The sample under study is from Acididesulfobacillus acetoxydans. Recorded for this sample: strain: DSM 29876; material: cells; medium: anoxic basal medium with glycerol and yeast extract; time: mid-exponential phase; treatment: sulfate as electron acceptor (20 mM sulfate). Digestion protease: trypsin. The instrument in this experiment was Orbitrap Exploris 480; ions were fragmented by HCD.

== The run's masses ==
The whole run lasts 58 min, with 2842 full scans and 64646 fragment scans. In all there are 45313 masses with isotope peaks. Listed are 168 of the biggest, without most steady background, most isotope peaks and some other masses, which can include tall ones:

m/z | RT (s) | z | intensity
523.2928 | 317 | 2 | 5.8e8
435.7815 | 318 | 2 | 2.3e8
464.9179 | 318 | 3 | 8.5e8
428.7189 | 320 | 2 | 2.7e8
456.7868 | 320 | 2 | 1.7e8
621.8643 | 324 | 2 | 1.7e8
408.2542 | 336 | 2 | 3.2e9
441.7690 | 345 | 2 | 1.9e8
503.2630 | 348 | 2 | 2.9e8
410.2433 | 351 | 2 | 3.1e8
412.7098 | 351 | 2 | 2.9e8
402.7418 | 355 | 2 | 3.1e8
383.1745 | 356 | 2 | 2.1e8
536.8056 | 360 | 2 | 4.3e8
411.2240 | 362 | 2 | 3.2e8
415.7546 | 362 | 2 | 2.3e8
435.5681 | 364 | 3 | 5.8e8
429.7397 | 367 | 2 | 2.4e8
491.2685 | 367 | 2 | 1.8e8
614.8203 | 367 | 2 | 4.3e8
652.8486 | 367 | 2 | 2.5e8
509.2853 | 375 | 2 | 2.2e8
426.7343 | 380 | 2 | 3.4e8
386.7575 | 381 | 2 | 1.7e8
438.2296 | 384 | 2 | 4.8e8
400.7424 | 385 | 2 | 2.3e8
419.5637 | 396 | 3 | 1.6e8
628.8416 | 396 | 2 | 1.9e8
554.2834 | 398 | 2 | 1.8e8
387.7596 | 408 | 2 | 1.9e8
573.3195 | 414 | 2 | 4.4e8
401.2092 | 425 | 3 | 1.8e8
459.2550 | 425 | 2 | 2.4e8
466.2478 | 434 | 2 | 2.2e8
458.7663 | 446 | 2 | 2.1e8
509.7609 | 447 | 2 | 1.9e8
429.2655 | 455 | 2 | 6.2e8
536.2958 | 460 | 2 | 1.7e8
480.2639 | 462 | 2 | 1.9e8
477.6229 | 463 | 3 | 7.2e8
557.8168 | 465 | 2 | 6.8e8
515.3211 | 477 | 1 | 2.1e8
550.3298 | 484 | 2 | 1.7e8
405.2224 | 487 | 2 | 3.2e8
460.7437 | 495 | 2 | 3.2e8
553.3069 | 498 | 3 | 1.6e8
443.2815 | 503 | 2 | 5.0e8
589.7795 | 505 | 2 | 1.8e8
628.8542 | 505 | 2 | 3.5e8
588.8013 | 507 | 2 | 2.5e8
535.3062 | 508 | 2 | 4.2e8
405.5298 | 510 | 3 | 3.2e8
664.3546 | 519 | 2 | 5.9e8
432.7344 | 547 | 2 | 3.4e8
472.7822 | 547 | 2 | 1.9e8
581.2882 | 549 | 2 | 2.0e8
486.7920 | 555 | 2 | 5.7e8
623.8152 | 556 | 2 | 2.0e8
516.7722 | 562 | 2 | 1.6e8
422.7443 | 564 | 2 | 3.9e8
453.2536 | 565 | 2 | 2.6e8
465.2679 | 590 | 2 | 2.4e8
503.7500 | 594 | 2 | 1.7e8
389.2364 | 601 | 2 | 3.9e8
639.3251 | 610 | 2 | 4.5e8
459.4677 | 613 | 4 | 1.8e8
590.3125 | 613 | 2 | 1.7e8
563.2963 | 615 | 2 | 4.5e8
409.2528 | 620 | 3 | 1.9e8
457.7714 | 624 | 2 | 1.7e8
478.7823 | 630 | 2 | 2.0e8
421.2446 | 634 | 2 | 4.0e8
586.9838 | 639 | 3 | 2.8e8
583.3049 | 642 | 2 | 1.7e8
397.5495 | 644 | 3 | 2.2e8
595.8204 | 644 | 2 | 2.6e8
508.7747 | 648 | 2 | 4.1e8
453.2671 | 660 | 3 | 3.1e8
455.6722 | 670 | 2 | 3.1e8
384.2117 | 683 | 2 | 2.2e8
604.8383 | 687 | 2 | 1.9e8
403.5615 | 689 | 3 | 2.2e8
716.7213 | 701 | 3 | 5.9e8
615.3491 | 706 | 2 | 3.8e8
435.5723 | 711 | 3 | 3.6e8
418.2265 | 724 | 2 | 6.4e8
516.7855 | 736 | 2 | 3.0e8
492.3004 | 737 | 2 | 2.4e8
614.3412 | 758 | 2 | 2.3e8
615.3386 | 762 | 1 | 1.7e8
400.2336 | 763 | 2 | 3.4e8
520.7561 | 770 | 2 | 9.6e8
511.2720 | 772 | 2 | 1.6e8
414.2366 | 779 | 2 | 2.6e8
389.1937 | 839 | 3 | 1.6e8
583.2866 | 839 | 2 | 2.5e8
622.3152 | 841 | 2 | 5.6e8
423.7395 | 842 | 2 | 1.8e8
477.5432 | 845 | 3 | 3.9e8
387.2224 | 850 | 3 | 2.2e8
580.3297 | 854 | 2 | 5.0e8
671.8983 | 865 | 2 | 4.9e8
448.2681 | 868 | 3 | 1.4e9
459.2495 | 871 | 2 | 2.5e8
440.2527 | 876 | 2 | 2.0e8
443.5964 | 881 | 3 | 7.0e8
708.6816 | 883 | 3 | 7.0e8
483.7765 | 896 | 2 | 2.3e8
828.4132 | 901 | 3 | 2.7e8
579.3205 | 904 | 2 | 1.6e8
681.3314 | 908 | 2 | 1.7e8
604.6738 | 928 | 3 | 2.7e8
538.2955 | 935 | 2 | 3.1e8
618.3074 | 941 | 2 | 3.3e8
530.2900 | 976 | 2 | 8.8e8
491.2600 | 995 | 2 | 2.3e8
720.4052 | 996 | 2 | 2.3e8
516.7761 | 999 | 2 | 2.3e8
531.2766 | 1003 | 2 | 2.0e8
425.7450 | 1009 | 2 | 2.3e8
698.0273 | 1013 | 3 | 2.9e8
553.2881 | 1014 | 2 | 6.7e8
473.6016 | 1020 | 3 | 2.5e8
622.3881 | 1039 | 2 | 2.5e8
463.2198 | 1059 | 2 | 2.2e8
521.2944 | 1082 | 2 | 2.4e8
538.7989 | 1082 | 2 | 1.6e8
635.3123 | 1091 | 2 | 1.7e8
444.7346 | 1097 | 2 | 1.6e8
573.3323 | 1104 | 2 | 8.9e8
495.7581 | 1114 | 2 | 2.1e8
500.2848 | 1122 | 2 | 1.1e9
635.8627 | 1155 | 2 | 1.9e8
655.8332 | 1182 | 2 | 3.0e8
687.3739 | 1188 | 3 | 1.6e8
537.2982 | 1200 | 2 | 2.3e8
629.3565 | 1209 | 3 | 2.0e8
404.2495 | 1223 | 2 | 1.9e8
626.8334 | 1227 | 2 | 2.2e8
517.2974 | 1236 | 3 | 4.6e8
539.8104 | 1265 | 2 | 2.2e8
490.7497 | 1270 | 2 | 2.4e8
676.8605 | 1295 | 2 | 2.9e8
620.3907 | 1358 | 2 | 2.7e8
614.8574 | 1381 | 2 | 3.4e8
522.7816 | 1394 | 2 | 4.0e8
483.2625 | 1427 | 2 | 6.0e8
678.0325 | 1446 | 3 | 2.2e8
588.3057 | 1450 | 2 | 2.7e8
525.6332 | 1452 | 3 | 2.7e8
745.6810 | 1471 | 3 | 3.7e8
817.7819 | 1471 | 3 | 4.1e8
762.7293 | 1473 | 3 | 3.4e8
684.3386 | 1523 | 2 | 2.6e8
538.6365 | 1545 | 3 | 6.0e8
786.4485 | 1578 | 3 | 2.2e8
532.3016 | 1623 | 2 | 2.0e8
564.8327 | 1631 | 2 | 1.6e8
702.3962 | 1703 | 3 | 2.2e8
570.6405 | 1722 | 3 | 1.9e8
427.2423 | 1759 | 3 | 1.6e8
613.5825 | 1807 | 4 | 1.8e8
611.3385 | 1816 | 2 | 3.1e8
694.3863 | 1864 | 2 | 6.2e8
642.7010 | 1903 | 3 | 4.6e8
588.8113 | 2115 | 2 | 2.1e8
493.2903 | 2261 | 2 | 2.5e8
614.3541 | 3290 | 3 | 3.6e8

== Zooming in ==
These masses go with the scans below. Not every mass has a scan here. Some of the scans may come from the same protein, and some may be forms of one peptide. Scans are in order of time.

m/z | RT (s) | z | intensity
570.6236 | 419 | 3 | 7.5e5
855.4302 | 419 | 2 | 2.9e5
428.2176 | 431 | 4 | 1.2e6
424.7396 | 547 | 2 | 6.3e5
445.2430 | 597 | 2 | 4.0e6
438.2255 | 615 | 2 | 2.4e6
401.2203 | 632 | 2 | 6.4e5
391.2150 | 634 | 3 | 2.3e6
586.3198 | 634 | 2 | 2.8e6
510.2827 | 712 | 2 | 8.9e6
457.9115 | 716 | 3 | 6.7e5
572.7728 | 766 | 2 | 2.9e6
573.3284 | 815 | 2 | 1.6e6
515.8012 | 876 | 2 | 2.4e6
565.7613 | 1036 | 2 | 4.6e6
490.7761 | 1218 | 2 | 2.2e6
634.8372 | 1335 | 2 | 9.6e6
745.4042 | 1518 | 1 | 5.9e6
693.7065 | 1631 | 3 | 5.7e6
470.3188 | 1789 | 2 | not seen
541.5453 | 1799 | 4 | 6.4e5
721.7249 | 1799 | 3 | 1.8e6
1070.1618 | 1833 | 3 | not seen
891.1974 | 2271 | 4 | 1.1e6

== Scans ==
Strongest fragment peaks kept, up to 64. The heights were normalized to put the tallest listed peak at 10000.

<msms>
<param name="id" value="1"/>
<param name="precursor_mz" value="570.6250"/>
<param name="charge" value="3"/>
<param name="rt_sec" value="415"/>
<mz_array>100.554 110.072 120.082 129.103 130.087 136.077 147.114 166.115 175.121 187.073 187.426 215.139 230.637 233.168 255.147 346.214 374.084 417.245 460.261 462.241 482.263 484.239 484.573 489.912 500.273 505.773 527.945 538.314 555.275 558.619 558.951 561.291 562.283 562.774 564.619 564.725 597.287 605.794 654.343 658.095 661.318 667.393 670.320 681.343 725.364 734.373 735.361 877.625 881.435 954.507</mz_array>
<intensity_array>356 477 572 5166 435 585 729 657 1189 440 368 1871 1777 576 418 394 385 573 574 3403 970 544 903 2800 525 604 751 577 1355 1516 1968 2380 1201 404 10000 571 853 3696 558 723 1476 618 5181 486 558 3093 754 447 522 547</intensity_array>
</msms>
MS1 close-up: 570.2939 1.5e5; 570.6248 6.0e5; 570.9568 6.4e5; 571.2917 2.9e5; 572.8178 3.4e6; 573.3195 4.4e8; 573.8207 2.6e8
Assignment: ELKETADKYGDERR (99%)
Marked peaks:
ion	m/z
imm. Y	136.077
y2(2+)	166.115
y1	175.121
int(AD)	187.073
a2	215.139
y3(2+)	230.637
y3	460.261
y7(2+)	462.241
b4-H2O	482.263
y12(3+)	489.912
b4	500.273
y9(2+)	555.275
precursor-H2O(3+)	564.619
y10-NH3(2+)	597.287
y10(2+)	605.794
b6-H2O	654.343
y11-H2O(2+)	661.318
y11(2+)	670.320
y12-H2O(2+)	725.364
y12(2+)	734.373

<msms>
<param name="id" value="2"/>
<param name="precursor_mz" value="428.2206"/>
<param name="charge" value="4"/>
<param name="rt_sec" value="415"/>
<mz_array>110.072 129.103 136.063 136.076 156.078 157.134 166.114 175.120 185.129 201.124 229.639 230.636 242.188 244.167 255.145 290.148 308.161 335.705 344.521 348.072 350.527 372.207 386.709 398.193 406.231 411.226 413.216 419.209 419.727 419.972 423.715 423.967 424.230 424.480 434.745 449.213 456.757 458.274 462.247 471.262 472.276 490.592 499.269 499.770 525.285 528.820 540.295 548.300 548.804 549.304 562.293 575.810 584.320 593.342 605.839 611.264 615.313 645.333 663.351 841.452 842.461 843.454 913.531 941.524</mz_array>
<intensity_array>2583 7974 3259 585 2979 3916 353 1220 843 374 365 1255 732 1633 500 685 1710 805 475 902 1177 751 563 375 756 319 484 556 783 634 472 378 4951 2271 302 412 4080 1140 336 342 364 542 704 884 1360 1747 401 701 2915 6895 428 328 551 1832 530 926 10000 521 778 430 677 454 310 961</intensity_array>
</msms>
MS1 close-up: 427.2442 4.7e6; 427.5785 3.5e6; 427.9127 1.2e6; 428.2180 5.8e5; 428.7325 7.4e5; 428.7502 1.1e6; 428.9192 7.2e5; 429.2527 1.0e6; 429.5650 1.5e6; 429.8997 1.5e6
The same neutral mass as scan 1, in a different charge state and at about the same time. Recurring here: scan 1's y1, y2(2+) and y3(2+).
Assignment: ELKETADKYGDERR (90%)
Marked peaks:
ion	m/z
imm. Y	136.076
y2(2+)	166.114
y1	175.120
y3(2+)	230.636
y6(2+)	398.193
precursor-H2O(4+)	423.715
precursor-H2O(4+) isotope	423.967

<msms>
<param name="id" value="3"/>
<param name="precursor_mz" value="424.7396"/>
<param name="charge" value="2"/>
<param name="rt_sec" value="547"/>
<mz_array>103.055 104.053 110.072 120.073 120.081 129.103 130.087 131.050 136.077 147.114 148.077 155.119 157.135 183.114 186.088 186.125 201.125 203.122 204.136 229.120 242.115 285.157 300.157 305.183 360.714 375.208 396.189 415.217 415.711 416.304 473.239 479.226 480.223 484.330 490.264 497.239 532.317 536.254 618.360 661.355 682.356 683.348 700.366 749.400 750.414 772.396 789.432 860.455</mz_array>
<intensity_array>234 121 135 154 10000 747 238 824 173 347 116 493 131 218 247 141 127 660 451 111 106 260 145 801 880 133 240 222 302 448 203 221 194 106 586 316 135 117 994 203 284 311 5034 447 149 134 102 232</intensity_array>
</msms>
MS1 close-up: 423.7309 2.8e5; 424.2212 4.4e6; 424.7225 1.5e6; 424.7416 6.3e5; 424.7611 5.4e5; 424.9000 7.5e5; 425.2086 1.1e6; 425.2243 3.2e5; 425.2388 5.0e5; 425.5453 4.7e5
Assignment: not identified

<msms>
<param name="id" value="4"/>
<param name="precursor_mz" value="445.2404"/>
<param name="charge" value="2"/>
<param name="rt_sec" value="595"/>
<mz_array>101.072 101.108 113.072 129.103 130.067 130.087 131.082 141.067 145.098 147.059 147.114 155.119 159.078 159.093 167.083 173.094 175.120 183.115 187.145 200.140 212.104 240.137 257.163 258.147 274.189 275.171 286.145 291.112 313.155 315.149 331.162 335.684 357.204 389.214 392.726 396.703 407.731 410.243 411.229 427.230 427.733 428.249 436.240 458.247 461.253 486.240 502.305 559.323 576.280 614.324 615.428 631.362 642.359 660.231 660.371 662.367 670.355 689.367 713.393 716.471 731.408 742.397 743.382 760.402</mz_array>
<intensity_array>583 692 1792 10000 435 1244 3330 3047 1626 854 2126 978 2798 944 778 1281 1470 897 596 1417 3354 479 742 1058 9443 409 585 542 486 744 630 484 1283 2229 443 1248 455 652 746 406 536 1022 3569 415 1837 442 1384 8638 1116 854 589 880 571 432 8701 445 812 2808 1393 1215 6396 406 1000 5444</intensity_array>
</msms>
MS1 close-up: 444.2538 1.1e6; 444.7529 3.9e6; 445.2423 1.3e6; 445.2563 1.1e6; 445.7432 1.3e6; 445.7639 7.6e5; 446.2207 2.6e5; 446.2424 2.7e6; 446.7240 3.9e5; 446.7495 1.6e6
Assignment: GTATGIDVR (90%)
Marked peaks:
ion	m/z
a2	131.082
b2-H2O	141.067
int(TA-CO)	145.098
b2	159.078
int(TA)	173.094
y1	175.120
b3-H2O	212.104
y2-NH3	257.163
y2	274.189
b4-H2O	313.155
b4	331.162
y7-H2O(2+)	357.204
y3	389.214
y8-H2O(2+)	407.731
precursor-H2O(2+)	436.240
y4	502.305
y5	559.323
y6-H2O	642.359
y6	660.371
y7-H2O	713.393
y7	731.408

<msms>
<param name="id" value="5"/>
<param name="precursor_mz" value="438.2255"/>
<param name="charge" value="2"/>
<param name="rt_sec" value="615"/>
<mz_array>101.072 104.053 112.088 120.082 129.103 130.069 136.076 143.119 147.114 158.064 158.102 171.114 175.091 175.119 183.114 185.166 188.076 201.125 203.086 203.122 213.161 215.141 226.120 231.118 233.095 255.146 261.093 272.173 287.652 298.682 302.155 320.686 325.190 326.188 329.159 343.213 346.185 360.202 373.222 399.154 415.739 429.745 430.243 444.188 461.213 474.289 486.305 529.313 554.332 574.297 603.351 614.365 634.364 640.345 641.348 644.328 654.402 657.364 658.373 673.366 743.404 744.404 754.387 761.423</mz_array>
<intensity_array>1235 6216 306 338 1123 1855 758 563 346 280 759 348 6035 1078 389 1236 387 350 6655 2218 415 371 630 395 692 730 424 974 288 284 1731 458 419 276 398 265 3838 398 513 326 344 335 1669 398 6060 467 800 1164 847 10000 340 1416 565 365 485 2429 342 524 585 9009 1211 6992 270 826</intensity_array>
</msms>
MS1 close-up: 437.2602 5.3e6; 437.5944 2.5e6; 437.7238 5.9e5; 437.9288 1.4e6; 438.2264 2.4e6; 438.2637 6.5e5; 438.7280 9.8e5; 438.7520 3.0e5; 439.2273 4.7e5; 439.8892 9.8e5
Assignment: MAVIDNGR (99%)
Marked peaks:
ion	m/z
imm. M	104.053
imm. R-NH3	112.088
int(AV-CO)	143.119
int(AV)	171.114
a2	175.091
y1	175.119
int(VI-CO)	185.166
b2	203.086
int(VI)	213.161
y5(2+)	287.652
b3	302.155
y3-NH3	329.159
y3	346.185
y4-NH3	444.188
y4	461.213
y5	574.297
y6	673.366
y7	744.404
Probably co-isolated: KTVPAGVQVSAPR, 3+, precursor 437.26. Ions: y2 272.173, y3 343.213, y4 430.243, y5 529.313, b6 554.332

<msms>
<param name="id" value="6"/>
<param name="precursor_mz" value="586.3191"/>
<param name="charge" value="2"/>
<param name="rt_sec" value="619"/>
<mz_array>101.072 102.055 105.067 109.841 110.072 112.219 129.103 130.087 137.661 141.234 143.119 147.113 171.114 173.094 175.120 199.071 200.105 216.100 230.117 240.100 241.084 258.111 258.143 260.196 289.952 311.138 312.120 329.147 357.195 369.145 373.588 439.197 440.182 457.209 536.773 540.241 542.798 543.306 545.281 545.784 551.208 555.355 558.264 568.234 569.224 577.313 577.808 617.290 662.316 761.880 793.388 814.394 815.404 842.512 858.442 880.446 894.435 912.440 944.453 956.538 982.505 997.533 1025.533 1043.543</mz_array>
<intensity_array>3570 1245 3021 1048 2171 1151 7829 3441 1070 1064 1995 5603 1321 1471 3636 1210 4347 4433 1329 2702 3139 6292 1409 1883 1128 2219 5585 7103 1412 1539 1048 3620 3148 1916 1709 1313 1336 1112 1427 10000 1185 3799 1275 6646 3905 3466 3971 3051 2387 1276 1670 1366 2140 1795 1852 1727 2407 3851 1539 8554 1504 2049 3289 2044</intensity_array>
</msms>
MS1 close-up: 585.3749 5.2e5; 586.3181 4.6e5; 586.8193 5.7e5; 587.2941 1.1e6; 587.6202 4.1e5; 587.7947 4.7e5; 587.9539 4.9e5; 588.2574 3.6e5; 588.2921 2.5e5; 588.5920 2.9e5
Assignment: SQNMRPPTLK (98%)
Marked peaks:
ion	m/z
imm. Q	101.072
y1-H2O	129.103
y1-NH3	130.087
y1	147.113
b2-NH3	199.071
b2	216.100
y2	260.196
y9(2+)	542.798
y5	555.355
precursor-H2O(2+)	577.313
precursor-NH3(2+)	577.808
b5	617.290
b7-H2O	793.388
y7	842.512
b8-H2O	894.435
b8	912.440
y8	956.538
a9	997.533
b9	1025.533

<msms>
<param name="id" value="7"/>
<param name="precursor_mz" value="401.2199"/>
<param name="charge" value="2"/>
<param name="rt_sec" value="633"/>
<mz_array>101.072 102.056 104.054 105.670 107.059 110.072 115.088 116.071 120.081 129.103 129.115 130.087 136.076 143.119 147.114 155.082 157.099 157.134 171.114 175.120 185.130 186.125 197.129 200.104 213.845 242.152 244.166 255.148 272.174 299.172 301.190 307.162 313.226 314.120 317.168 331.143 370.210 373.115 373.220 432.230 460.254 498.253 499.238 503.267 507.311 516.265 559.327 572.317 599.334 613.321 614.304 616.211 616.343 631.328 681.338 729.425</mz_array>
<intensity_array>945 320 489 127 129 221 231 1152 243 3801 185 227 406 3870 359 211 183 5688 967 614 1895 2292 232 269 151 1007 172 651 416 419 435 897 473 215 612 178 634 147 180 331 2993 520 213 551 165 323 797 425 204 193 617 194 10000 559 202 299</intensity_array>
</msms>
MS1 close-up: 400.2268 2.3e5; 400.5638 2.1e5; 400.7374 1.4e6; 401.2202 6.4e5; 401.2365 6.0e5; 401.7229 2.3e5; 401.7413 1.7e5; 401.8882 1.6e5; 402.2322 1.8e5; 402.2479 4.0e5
Assignment: GIQAMGKP (99%)
Marked peaks:
ion	m/z
imm. Q	101.072
imm. M	104.054
y1	116.071
a2	143.119
b2	171.114
y2	244.166
b3	299.172
y3	301.190
int(MGK)	317.168
int(QAM)	331.143
b4	370.210
y4	432.230
y5	503.267
y6-NH3	614.304
y6	631.328
Probably co-isolated: ALGVSTPR, 2+, precursor 400.74. Ions: y1 175.120, b2 185.130, b3 242.152, y2 272.174, y3 373.220, y4 460.254, y5 559.327, y6 616.343

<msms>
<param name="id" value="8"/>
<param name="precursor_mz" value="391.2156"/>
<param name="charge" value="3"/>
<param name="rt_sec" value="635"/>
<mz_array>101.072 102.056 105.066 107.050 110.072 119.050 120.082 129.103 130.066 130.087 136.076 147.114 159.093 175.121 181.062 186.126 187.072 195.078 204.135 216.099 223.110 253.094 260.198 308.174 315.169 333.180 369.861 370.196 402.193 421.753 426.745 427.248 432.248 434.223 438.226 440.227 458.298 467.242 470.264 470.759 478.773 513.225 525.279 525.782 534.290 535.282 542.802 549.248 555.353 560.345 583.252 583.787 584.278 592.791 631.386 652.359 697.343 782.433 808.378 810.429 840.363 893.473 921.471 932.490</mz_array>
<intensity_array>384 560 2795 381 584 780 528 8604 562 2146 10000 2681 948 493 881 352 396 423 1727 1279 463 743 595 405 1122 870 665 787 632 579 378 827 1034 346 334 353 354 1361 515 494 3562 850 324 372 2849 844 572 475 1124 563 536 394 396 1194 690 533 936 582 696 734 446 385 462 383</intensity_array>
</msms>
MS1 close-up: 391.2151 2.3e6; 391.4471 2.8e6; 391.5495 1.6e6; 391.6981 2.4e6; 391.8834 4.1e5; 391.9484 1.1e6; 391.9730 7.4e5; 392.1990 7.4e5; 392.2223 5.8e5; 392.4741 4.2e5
The same neutral mass as scan 6, at another charge and at about the same time. Shared peaks include that scan's b2, y1, y2, y5 and y9(2+).
Assignment: SQNMRPPTLK (99%)
Marked peaks:
ion	m/z
imm. Q	101.072
y1-H2O	129.103
y1-NH3	130.087
y1	147.114
b2	216.099
y2	260.198
int(NMR)	402.193
y7(2+)	421.753
y4	458.298
y8-NH3(2+)	470.264
y8(2+)	478.773
y9-NH3(2+)	534.290
y9(2+)	542.802
y5	555.353
Probably co-isolated: YSKDHDWAKVEGK, 4+, precursor 391.45. Ions: y2 204.135, y3 333.180, y4 432.248, y5 560.345, y8 932.490

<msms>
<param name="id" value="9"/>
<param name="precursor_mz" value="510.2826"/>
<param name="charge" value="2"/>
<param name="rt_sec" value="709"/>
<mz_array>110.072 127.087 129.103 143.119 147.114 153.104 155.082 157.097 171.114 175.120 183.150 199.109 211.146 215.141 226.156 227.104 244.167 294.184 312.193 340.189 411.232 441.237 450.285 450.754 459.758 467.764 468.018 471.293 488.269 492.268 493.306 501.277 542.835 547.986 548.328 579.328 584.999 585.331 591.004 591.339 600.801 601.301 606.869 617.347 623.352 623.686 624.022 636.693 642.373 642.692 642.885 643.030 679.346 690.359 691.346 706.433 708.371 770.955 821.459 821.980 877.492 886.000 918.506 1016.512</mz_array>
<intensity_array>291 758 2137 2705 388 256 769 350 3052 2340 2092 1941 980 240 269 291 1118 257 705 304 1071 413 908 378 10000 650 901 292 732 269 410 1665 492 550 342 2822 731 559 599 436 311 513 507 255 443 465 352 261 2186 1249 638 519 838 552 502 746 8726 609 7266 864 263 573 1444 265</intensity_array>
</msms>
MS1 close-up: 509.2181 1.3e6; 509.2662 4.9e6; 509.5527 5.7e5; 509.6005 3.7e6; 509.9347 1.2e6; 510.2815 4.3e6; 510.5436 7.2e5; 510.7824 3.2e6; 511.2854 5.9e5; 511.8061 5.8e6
Assignment: TPIEEFKR (99%)
Marked peaks:
ion	m/z
a2	171.114
y1	175.120
int(PI-CO)	183.150
b2	199.109
int(PI)	211.146
b3-H2O	294.184
b3	312.193
int(PIE)	340.189
y6(2+)	411.232
b4	441.237
y3	450.285
y7-H2O(2+)	450.754
y7(2+)	459.758
precursor-H2O(2+)	501.277
y4	579.328
y5-H2O	690.359
y5-NH3	691.346
y5	708.371
y6	821.459
y7	918.506

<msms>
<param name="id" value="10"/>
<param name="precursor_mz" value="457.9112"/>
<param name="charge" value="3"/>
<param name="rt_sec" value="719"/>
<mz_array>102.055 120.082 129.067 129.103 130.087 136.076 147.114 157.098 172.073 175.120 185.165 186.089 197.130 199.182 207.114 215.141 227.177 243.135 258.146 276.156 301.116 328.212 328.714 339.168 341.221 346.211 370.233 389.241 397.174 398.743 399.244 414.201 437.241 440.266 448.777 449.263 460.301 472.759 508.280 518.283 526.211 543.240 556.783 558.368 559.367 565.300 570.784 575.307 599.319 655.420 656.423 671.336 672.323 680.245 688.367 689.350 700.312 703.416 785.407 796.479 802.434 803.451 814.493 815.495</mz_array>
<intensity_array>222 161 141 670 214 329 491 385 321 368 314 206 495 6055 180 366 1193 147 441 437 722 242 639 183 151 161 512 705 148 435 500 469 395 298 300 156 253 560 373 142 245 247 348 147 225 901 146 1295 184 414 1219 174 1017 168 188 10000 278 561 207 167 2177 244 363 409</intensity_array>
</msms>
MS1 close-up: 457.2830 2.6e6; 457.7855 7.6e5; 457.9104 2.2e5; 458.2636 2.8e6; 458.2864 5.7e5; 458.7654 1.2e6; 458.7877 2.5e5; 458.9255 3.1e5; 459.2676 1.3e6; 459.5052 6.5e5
Assignment: EINAAYIEHRR (90%)
Marked peaks:
ion	m/z
a1	102.055
imm. Y	136.076
y1	175.120
a2	215.141
b2	243.135
b3-H2O	339.168
y6(2+)	437.241
y7(2+)	472.759
y8(2+)	508.280
y9-NH3(2+)	556.783
y9(2+)	565.300
Probably co-isolated: LINGELEK, 2+, precursor 458.26. Ions: y1 147.114, b2 227.177, y2 276.156, b3 341.221, y3 389.241, y4 518.283, y5 575.307, y6 689.350, y7 802.434

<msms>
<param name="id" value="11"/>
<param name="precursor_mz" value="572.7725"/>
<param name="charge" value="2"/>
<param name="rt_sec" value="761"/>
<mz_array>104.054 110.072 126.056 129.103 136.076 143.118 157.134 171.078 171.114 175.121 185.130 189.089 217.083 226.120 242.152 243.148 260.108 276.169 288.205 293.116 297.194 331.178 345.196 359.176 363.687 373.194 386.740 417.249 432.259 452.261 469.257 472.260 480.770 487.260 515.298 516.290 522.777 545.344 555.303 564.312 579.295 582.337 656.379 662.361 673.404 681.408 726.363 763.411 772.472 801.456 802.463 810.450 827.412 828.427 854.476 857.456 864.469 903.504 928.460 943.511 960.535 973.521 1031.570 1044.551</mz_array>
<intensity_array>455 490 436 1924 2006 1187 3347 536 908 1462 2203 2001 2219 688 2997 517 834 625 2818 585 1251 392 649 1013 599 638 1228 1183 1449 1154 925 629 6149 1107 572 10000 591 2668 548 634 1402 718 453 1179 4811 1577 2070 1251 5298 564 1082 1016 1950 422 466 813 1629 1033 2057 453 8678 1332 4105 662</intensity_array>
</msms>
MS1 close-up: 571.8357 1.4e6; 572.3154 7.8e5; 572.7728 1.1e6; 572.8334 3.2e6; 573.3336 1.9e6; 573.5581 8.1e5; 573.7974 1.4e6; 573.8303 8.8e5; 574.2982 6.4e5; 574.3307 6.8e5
Assignment: SETTFM(+15.99)GVTR (99%)
Marked peaks:
ion	m/z
imm. M	104.054
y1	175.121
a2	189.089
b2	217.083
y2	276.169
y6(2+)	363.687
y4	432.259
y5-CH4SO	515.298
y5	579.295
y6-CH4SO	662.361
y6	726.363
y7-CH4SO	763.411
y7	827.412
y8	928.460
Probably co-isolated: IAGMVQKELR, 2+, precursor 572.83. Ions: b2 185.130, b3 242.152, y2 288.205, b4 373.194, y3 417.249, b5 472.260, y4 545.344, y5 673.404, y6 772.472, b8 857.456, y8 960.535, y9 1031.570

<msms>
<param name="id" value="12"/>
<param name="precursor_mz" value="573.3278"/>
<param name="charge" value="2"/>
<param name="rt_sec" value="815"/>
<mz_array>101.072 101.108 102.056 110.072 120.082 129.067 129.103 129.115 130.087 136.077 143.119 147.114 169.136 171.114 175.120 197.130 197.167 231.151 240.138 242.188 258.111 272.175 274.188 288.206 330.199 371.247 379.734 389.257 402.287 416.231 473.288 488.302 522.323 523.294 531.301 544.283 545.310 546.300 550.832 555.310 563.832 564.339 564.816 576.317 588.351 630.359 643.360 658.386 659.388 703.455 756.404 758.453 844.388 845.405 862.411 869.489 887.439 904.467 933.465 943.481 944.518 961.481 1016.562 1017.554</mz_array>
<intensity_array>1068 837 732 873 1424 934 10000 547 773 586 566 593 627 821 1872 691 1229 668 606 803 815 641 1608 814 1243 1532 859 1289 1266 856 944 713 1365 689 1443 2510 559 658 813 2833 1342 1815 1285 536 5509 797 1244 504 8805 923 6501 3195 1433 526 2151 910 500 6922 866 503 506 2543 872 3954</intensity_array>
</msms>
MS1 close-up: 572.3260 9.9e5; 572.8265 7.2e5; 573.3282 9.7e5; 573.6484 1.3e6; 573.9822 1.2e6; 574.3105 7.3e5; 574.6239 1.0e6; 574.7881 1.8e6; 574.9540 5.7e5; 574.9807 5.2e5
Assignment: KLFNVQGSPR (99%)
Marked peaks:
ion	m/z
imm. Q	101.072
a1	101.108
imm. F	120.082
imm. R	129.115
y1	175.120
b2	242.188
y2	272.175
b3-H2O	371.247
b3	389.257
y4	416.231
y5	544.283
precursor-NH3(2+)	564.816
y6	643.360
y8-NH3	887.439
y8	904.467
y9	1017.554
Probably co-isolated: KFIPADGGIAR, 2+, precursor 572.83. Ions: y5 473.288, y8 756.404, y9 869.489, y10 1016.562

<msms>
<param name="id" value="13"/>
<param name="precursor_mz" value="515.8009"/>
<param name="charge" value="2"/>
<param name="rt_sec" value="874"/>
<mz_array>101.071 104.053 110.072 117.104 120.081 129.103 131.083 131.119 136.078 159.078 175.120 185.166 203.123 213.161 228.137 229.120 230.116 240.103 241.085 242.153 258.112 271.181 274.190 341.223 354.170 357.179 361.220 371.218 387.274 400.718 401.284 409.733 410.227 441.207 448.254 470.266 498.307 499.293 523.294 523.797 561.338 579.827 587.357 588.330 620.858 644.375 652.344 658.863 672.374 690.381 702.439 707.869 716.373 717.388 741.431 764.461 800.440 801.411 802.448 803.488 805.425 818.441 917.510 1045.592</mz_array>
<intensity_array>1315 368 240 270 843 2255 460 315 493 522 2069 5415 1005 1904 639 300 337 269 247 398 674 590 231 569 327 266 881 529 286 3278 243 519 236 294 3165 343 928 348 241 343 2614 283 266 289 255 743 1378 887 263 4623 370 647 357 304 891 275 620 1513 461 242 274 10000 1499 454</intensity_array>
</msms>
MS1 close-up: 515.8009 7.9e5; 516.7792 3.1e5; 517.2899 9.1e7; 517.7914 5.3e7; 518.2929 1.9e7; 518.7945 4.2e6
Assignment: IVQELSSVR (99%)
Marked peaks:
ion	m/z
imm. Q	101.071
y1	175.120
a2	185.166
b2	213.161
int(VQ)	228.137
int(QE-CO)	230.116
int(QE)	258.112
y2	274.190
b3	341.223
int(VQE)	357.179
y3	361.220
y7-H2O(2+)	400.718
y4	448.254
b4	470.266
y5	561.338
y6-H2O	672.374
y6	690.381
y7-NH3	801.411
y7	818.441
y8	917.510

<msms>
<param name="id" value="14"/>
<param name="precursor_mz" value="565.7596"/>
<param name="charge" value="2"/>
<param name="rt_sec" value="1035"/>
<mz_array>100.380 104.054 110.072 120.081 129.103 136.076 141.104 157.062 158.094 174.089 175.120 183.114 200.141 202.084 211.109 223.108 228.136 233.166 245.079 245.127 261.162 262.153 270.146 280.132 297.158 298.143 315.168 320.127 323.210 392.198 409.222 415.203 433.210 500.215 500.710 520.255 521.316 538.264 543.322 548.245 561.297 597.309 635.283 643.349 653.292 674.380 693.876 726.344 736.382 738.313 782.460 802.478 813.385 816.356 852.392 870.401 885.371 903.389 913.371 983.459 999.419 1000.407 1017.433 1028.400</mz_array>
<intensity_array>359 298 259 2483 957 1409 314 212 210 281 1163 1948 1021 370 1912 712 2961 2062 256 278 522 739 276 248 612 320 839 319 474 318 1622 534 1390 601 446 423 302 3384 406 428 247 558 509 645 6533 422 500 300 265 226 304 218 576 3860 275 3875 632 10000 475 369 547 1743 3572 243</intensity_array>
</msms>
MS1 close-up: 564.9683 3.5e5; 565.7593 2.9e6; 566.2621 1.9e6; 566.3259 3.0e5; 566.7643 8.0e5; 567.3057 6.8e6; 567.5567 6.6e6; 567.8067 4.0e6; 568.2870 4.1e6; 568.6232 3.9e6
Assignment: LNSYDEFSR (99%)
Marked peaks:
ion	m/z
imm. F	120.081
imm. Y	136.076
y1-NH3	158.094
int(NS-CO)	174.089
y1	175.120
a2	200.141
int(NS)	202.084
b2-NH3	211.109
b2	228.136
int(DE)	245.079
y2-NH3	245.127
y2	262.153
b3-H2O	297.158
b3-NH3	298.143
b3	315.168
y3-NH3	392.198
y3	409.222
y8-H2O(2+)	500.215
y8-NH3(2+)	500.710
y4-H2O	520.255
y4	538.264
y5-H2O	635.283
y5	653.292
y6	816.356
y7-H2O	885.371
y7	903.389
y8-H2O	999.419
y8-NH3	1000.407
y8	1017.433

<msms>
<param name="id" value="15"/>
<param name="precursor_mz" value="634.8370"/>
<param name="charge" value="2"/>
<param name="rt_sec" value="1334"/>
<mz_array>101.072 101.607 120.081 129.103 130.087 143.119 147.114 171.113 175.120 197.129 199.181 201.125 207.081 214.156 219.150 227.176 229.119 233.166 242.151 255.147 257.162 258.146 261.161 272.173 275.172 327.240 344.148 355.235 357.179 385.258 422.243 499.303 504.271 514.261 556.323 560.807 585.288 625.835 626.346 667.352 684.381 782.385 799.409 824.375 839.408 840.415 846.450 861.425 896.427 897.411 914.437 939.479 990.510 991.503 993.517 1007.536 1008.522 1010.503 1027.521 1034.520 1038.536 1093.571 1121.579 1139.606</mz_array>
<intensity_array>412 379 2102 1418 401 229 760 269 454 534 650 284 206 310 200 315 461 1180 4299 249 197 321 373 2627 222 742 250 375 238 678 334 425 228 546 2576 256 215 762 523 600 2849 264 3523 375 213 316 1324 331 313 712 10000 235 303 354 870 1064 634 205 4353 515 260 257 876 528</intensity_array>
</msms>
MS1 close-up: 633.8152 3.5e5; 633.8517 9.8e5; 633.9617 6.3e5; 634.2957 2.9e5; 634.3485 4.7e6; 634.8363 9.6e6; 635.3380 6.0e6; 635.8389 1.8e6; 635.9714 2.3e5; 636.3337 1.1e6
Assignment: AGLLDDQGNLPR (99%)
Marked peaks:
ion	m/z
a2	101.072
int(GL-CO)	143.119
int(GL)	171.113
y1	175.120
int(LL-CO)	199.181
int(LD-CO)	201.125
a3	214.156
int(LL)	227.176
int(LD)	229.119
b3	242.151
y2-NH3	255.147
y2	272.173
a4	327.240
int(LDD)	344.148
b4	355.235
y3	385.258
y4	499.303
y9(2+)	514.261
y5	556.323
b6	585.288
precursor-H2O(2+)	625.835
y6-NH3	667.352
y6	684.381
y7-NH3	782.385
y7	799.409
y8-H2O	896.427
y8-NH3	897.411
y8	914.437
y9-NH3	1010.503
y9	1027.521
Probably co-isolated: FLSLRNDFQK, 2+, precursor 634.35. Ions: y1 147.114, b2 261.161, y2 275.172, y3 422.243, b7 846.450, b8 993.517, y8 1007.536, b9 1121.579

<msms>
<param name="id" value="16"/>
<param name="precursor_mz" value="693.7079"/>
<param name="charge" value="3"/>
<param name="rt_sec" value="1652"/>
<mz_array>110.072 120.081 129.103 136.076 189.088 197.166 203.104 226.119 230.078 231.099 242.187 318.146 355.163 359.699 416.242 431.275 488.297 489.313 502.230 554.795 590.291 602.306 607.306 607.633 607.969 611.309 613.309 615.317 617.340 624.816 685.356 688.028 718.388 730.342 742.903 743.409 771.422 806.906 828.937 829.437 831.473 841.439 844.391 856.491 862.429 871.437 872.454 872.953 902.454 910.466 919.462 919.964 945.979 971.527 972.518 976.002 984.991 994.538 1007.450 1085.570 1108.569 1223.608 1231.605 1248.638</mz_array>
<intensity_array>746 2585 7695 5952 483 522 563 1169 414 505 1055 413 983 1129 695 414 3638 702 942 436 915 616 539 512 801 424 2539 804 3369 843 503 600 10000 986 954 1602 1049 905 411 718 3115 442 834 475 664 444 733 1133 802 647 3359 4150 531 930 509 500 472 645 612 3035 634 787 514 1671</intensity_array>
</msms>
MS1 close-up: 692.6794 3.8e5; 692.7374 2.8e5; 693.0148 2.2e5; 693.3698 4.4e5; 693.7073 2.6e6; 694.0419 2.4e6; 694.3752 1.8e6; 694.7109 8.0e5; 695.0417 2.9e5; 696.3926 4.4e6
Assignment: KLPQEFIDNYLTEGGARK (99%)
Marked peaks:
ion	m/z
imm. F	120.081
y1-H2O	129.103
imm. Y	136.076
int(TE-CO)	203.104
int(PQ)	226.119
int(DN)	230.078
int(TE)	231.099
b2	242.187
int(PQE)	355.163
y7(2+)	359.699
y8(2+)	416.242
y4	431.275
y5	488.297
int(PQEF)	502.230
y10(2+)	554.795
y16(3+)	613.309
int(PQEFI)	615.317
y6	617.340
b10(2+)	624.816
precursor-NH3(3+)	688.028
y7	718.388
int(PQEFID)	730.342
b6	743.409
y14(2+)	806.906
y8	831.473
b7	856.491
y15-NH3(2+)	862.429
y16-H2O(2+)	910.466
y16(2+)	919.462
y16(2+) isotope	919.964
b8	971.527
y17(2+)	976.002
y9	994.538
b9	1085.570
y10	1108.569
y11	1223.608
b10-NH3	1231.605
b10	1248.638

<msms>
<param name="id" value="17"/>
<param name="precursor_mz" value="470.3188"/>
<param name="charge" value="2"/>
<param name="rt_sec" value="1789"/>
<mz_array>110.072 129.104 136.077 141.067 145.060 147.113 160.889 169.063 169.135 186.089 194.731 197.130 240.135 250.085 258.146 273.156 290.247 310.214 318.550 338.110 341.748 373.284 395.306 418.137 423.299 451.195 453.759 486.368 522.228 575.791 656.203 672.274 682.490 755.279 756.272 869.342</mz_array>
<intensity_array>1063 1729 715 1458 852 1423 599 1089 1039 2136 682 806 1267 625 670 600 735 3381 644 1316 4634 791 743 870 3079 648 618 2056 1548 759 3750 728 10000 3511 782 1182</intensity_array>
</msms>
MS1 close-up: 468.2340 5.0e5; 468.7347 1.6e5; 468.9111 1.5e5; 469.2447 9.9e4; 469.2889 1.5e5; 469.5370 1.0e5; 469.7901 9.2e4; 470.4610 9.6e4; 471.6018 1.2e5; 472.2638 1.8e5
Assignment: SGIPVLLIK (99%)
Marked peaks:
ion	m/z
y1-H2O	129.104
b2	145.060
y1	147.113
b3-H2O	240.135
b3	258.146
int(IPV)	310.214
y6(2+)	341.748
y3	373.284
int(IPVL)	423.299
y4	486.368
y6	682.490

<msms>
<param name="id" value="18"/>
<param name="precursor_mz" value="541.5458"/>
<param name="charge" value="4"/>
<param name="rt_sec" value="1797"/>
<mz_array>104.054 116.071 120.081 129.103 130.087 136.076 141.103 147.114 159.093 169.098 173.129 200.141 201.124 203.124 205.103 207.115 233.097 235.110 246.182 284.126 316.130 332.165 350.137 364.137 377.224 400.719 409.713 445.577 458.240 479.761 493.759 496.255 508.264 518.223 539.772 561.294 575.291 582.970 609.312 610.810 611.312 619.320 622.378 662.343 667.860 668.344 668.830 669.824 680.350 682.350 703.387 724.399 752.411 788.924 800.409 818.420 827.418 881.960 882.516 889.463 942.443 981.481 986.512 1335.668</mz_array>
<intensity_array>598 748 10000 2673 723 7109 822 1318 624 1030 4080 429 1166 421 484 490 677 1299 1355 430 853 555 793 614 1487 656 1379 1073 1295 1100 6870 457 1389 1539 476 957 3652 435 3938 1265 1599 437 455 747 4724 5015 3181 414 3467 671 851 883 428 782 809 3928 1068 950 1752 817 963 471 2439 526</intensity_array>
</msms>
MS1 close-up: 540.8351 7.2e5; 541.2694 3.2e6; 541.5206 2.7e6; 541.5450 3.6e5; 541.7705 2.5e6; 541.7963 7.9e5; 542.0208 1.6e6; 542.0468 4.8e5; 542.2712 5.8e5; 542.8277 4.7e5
Assignment: TVTVWEIPEEVKQKYASR (90%)
Marked peaks:
ion	m/z
imm. Y	136.076
imm. W	159.093
a2	173.129
b2	201.124
y11(3+)	445.577
y4	496.255
y10-NH3(2+)	610.810
y10-NH3(2+) isotope	611.312
y11(2+)	667.860
y12(2+)	724.399
y6	752.411
y13(2+)	788.924
y14(2+)	881.960
b17-NH3(2+)	986.512
Probably co-isolated: AKRFEADPAYADFATMMVK, 4+, precursor 541.27. Ions: y1 147.114, b2 200.141, y2 246.182, y3 377.224, y4 508.264, y5 609.312, y6 680.350, b7 818.420, y7 827.418, y8 942.443

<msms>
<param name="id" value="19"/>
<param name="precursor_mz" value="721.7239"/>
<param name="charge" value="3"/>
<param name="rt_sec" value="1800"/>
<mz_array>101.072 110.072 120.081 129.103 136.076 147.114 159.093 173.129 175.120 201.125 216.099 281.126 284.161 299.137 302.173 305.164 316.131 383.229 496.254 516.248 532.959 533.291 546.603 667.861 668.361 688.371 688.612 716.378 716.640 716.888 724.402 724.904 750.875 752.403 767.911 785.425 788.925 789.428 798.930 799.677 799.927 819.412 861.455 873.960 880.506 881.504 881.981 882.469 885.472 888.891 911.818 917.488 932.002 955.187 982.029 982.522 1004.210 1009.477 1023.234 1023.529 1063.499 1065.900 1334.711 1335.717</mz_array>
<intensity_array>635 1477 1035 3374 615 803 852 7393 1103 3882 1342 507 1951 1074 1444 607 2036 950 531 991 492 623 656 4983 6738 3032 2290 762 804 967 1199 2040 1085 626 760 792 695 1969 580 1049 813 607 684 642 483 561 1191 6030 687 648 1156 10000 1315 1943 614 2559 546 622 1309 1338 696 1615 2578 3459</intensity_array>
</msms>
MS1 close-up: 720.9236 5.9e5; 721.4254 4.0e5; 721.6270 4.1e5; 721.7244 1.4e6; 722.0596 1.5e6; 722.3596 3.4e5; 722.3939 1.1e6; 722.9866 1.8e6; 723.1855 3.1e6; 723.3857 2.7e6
The same neutral mass as scan 18, in a different charge state and at about the same time. Recurring here: that scan's b2, y4, y6, y11(2+), y12(2+) and y13(2+).
Assignment: TVTVWEIPEEVKQKYASR (99%)
Marked peaks:
ion	m/z
imm. Q	101.072
imm. Y	136.076
imm. W	159.093
a2	173.129
y1	175.120
b2	201.125
b3-H2O	284.161
b3	302.173
b4-H2O	383.229
y4	496.254
int(TVWE)	516.248
y11(2+)	667.861
y11(2+) isotope	668.361
y12(2+)	724.402
y12(2+) isotope	724.904
y6	752.403
y13(2+)	788.925
y7	880.506
y16(2+)	982.029
y11	1334.711
y11 isotope	1335.717

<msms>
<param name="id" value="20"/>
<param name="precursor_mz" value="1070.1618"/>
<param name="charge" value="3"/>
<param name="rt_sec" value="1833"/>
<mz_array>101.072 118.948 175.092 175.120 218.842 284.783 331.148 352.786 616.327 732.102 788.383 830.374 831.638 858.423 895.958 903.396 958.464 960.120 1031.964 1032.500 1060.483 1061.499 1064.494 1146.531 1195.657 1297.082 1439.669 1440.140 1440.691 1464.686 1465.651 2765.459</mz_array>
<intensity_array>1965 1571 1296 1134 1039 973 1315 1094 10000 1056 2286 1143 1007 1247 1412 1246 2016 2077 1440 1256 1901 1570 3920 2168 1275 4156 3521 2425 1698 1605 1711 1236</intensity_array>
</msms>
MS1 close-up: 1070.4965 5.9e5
Assignment: MAQPWASRYPFVDGHGN(+0.98)FGSVDGDPAAAMR (80%); or anything else (20%)
Marked peaks:
ion	m/z
imm. Q	101.072
a2	175.092
y1	175.120
b3	331.148
y6	616.327
y8	788.383
y17(2+)	830.374
y9	903.396
b18(2+)	1031.964
b19(2+)	1060.483
precursor-NH3(3+)	1064.494
y12	1146.531
b24(2+)	1297.082
y27(2+)	1439.669
y15	1465.651

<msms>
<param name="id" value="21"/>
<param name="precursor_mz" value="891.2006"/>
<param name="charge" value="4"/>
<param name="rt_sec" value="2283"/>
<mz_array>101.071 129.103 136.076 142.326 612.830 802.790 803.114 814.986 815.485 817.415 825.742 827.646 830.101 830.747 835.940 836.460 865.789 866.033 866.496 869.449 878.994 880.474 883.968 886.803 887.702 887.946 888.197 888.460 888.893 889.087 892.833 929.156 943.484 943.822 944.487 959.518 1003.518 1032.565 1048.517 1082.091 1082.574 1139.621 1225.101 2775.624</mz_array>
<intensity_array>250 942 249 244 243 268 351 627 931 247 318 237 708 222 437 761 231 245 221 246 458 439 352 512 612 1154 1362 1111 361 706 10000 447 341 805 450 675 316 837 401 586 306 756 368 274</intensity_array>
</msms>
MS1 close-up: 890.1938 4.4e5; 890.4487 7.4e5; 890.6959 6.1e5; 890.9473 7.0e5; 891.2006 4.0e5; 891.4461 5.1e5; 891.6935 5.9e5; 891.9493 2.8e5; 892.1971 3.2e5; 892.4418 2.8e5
Assignment: unknown

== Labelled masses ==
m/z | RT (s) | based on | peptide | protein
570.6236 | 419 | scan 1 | ELKETADKYGDERR | DNA topoisomerase (ATP-hydrolyzing) (A0A8S0X065)
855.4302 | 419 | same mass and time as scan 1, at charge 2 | ELKETADKYGDERR | DNA topoisomerase (ATP-hydrolyzing) (A0A8S0X065)
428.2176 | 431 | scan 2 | ELKETADKYGDERR | DNA topoisomerase (ATP-hydrolyzing) (A0A8S0X065)
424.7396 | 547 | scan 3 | unassigned | -
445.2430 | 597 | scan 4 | GTATGIDVR | Succinyl-CoA synthetase, alpha subunit (A0A8S0XWC9)
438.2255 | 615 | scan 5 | MAVIDNGR | 4Fe-4S ferredoxin, iron-sulfur binding domain protein (A0A8S0VWI9)
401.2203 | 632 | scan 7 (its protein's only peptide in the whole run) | GIQAMGKP | Aldolase-type TIM barrel (A0A8S0W9T1) (rests on one peptide)
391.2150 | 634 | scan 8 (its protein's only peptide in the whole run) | SQNMRPPTLK | Stage V sporulation protein AC (A0A8S0VXN3) (rests on one peptide)
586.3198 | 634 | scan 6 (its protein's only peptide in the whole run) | SQNMRPPTLK | Stage V sporulation protein AC (A0A8S0VXN3) (rests on one peptide)
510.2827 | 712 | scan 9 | TPIEEFKR | DNA topoisomerase (ATP-hydrolyzing) (A0A8S0X065)
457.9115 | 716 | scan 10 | EINAAYIEHRR | DNA topoisomerase (ATP-hydrolyzing) (A0A8S0X065)
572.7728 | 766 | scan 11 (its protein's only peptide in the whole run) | SETTFM(+15.99)GVTR | 4Fe-4S ferredoxin-type iron-sulfur binding domain profile (A0A8S0X5C5) (rests on one peptide)
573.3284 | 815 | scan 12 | KLFNVQGSPR | HEPN domain (A0A8S0WMC2)
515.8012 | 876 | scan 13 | IVQELSSVR | AP endonuclease 2 (A0A8S0XZU9)
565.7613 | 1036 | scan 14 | LNSYDEFSR | AP endonuclease 2 (A0A8S0XZU9)
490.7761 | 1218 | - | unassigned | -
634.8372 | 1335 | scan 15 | AGLLDDQGNLPR | Guanine/hypoxanthine permease PbuG (A0A8S0XD00)
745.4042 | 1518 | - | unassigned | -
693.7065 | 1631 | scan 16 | KLPQEFIDNYLTEGGARK | Universal stress protein (A0A8S0W6G9)
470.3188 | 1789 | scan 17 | SGIPVLLIK | Universal stress protein (A0A8S0W6G9)
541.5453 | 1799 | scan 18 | TVTVWEIPEEVKQKYASR | 4Fe-4S ferredoxin, iron-sulfur binding domain protein (A0A8S0VWI9)
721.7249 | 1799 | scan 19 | TVTVWEIPEEVKQKYASR | 4Fe-4S ferredoxin, iron-sulfur binding domain protein (A0A8S0VWI9)
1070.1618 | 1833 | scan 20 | MAQPWASRYPFVDGHGN(+0.98)FGSVDGDPAAAMR (uncertain) | DNA topoisomerase (ATP-hydrolyzing) (A0A8S0X065), if the peptide is right
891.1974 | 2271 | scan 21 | unassigned | -

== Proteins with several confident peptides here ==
- Scans 1, 2, 9 and 10: 3 peptides of DNA topoisomerase (ATP-hydrolyzing) (DEACI_2840, A0A8S0X065). These scans cover residues 348-358, 470-483 and 748-755 of its 831 residues. Scan 20 may belong here too.
- Scans 5, 18 and 19: 2 peptides of 4Fe-4S ferredoxin, iron-sulfur binding domain protein (DEACI_1576, A0A8S0VWI9). These scans cover residues 36-43 and 164-181 of its 206 residues.
- Scans 13 and 14: 2 peptides of AP endonuclease 2 (DEACI_1748, A0A8S0XZU9). These scans cover residues 163-171 and 227-235 of its 324 residues.
- Scans 16 and 17: 2 peptides of Universal stress protein (DEACI_0468, A0A8S0W6G9). These scans cover residues 186-212 of its 216 residues.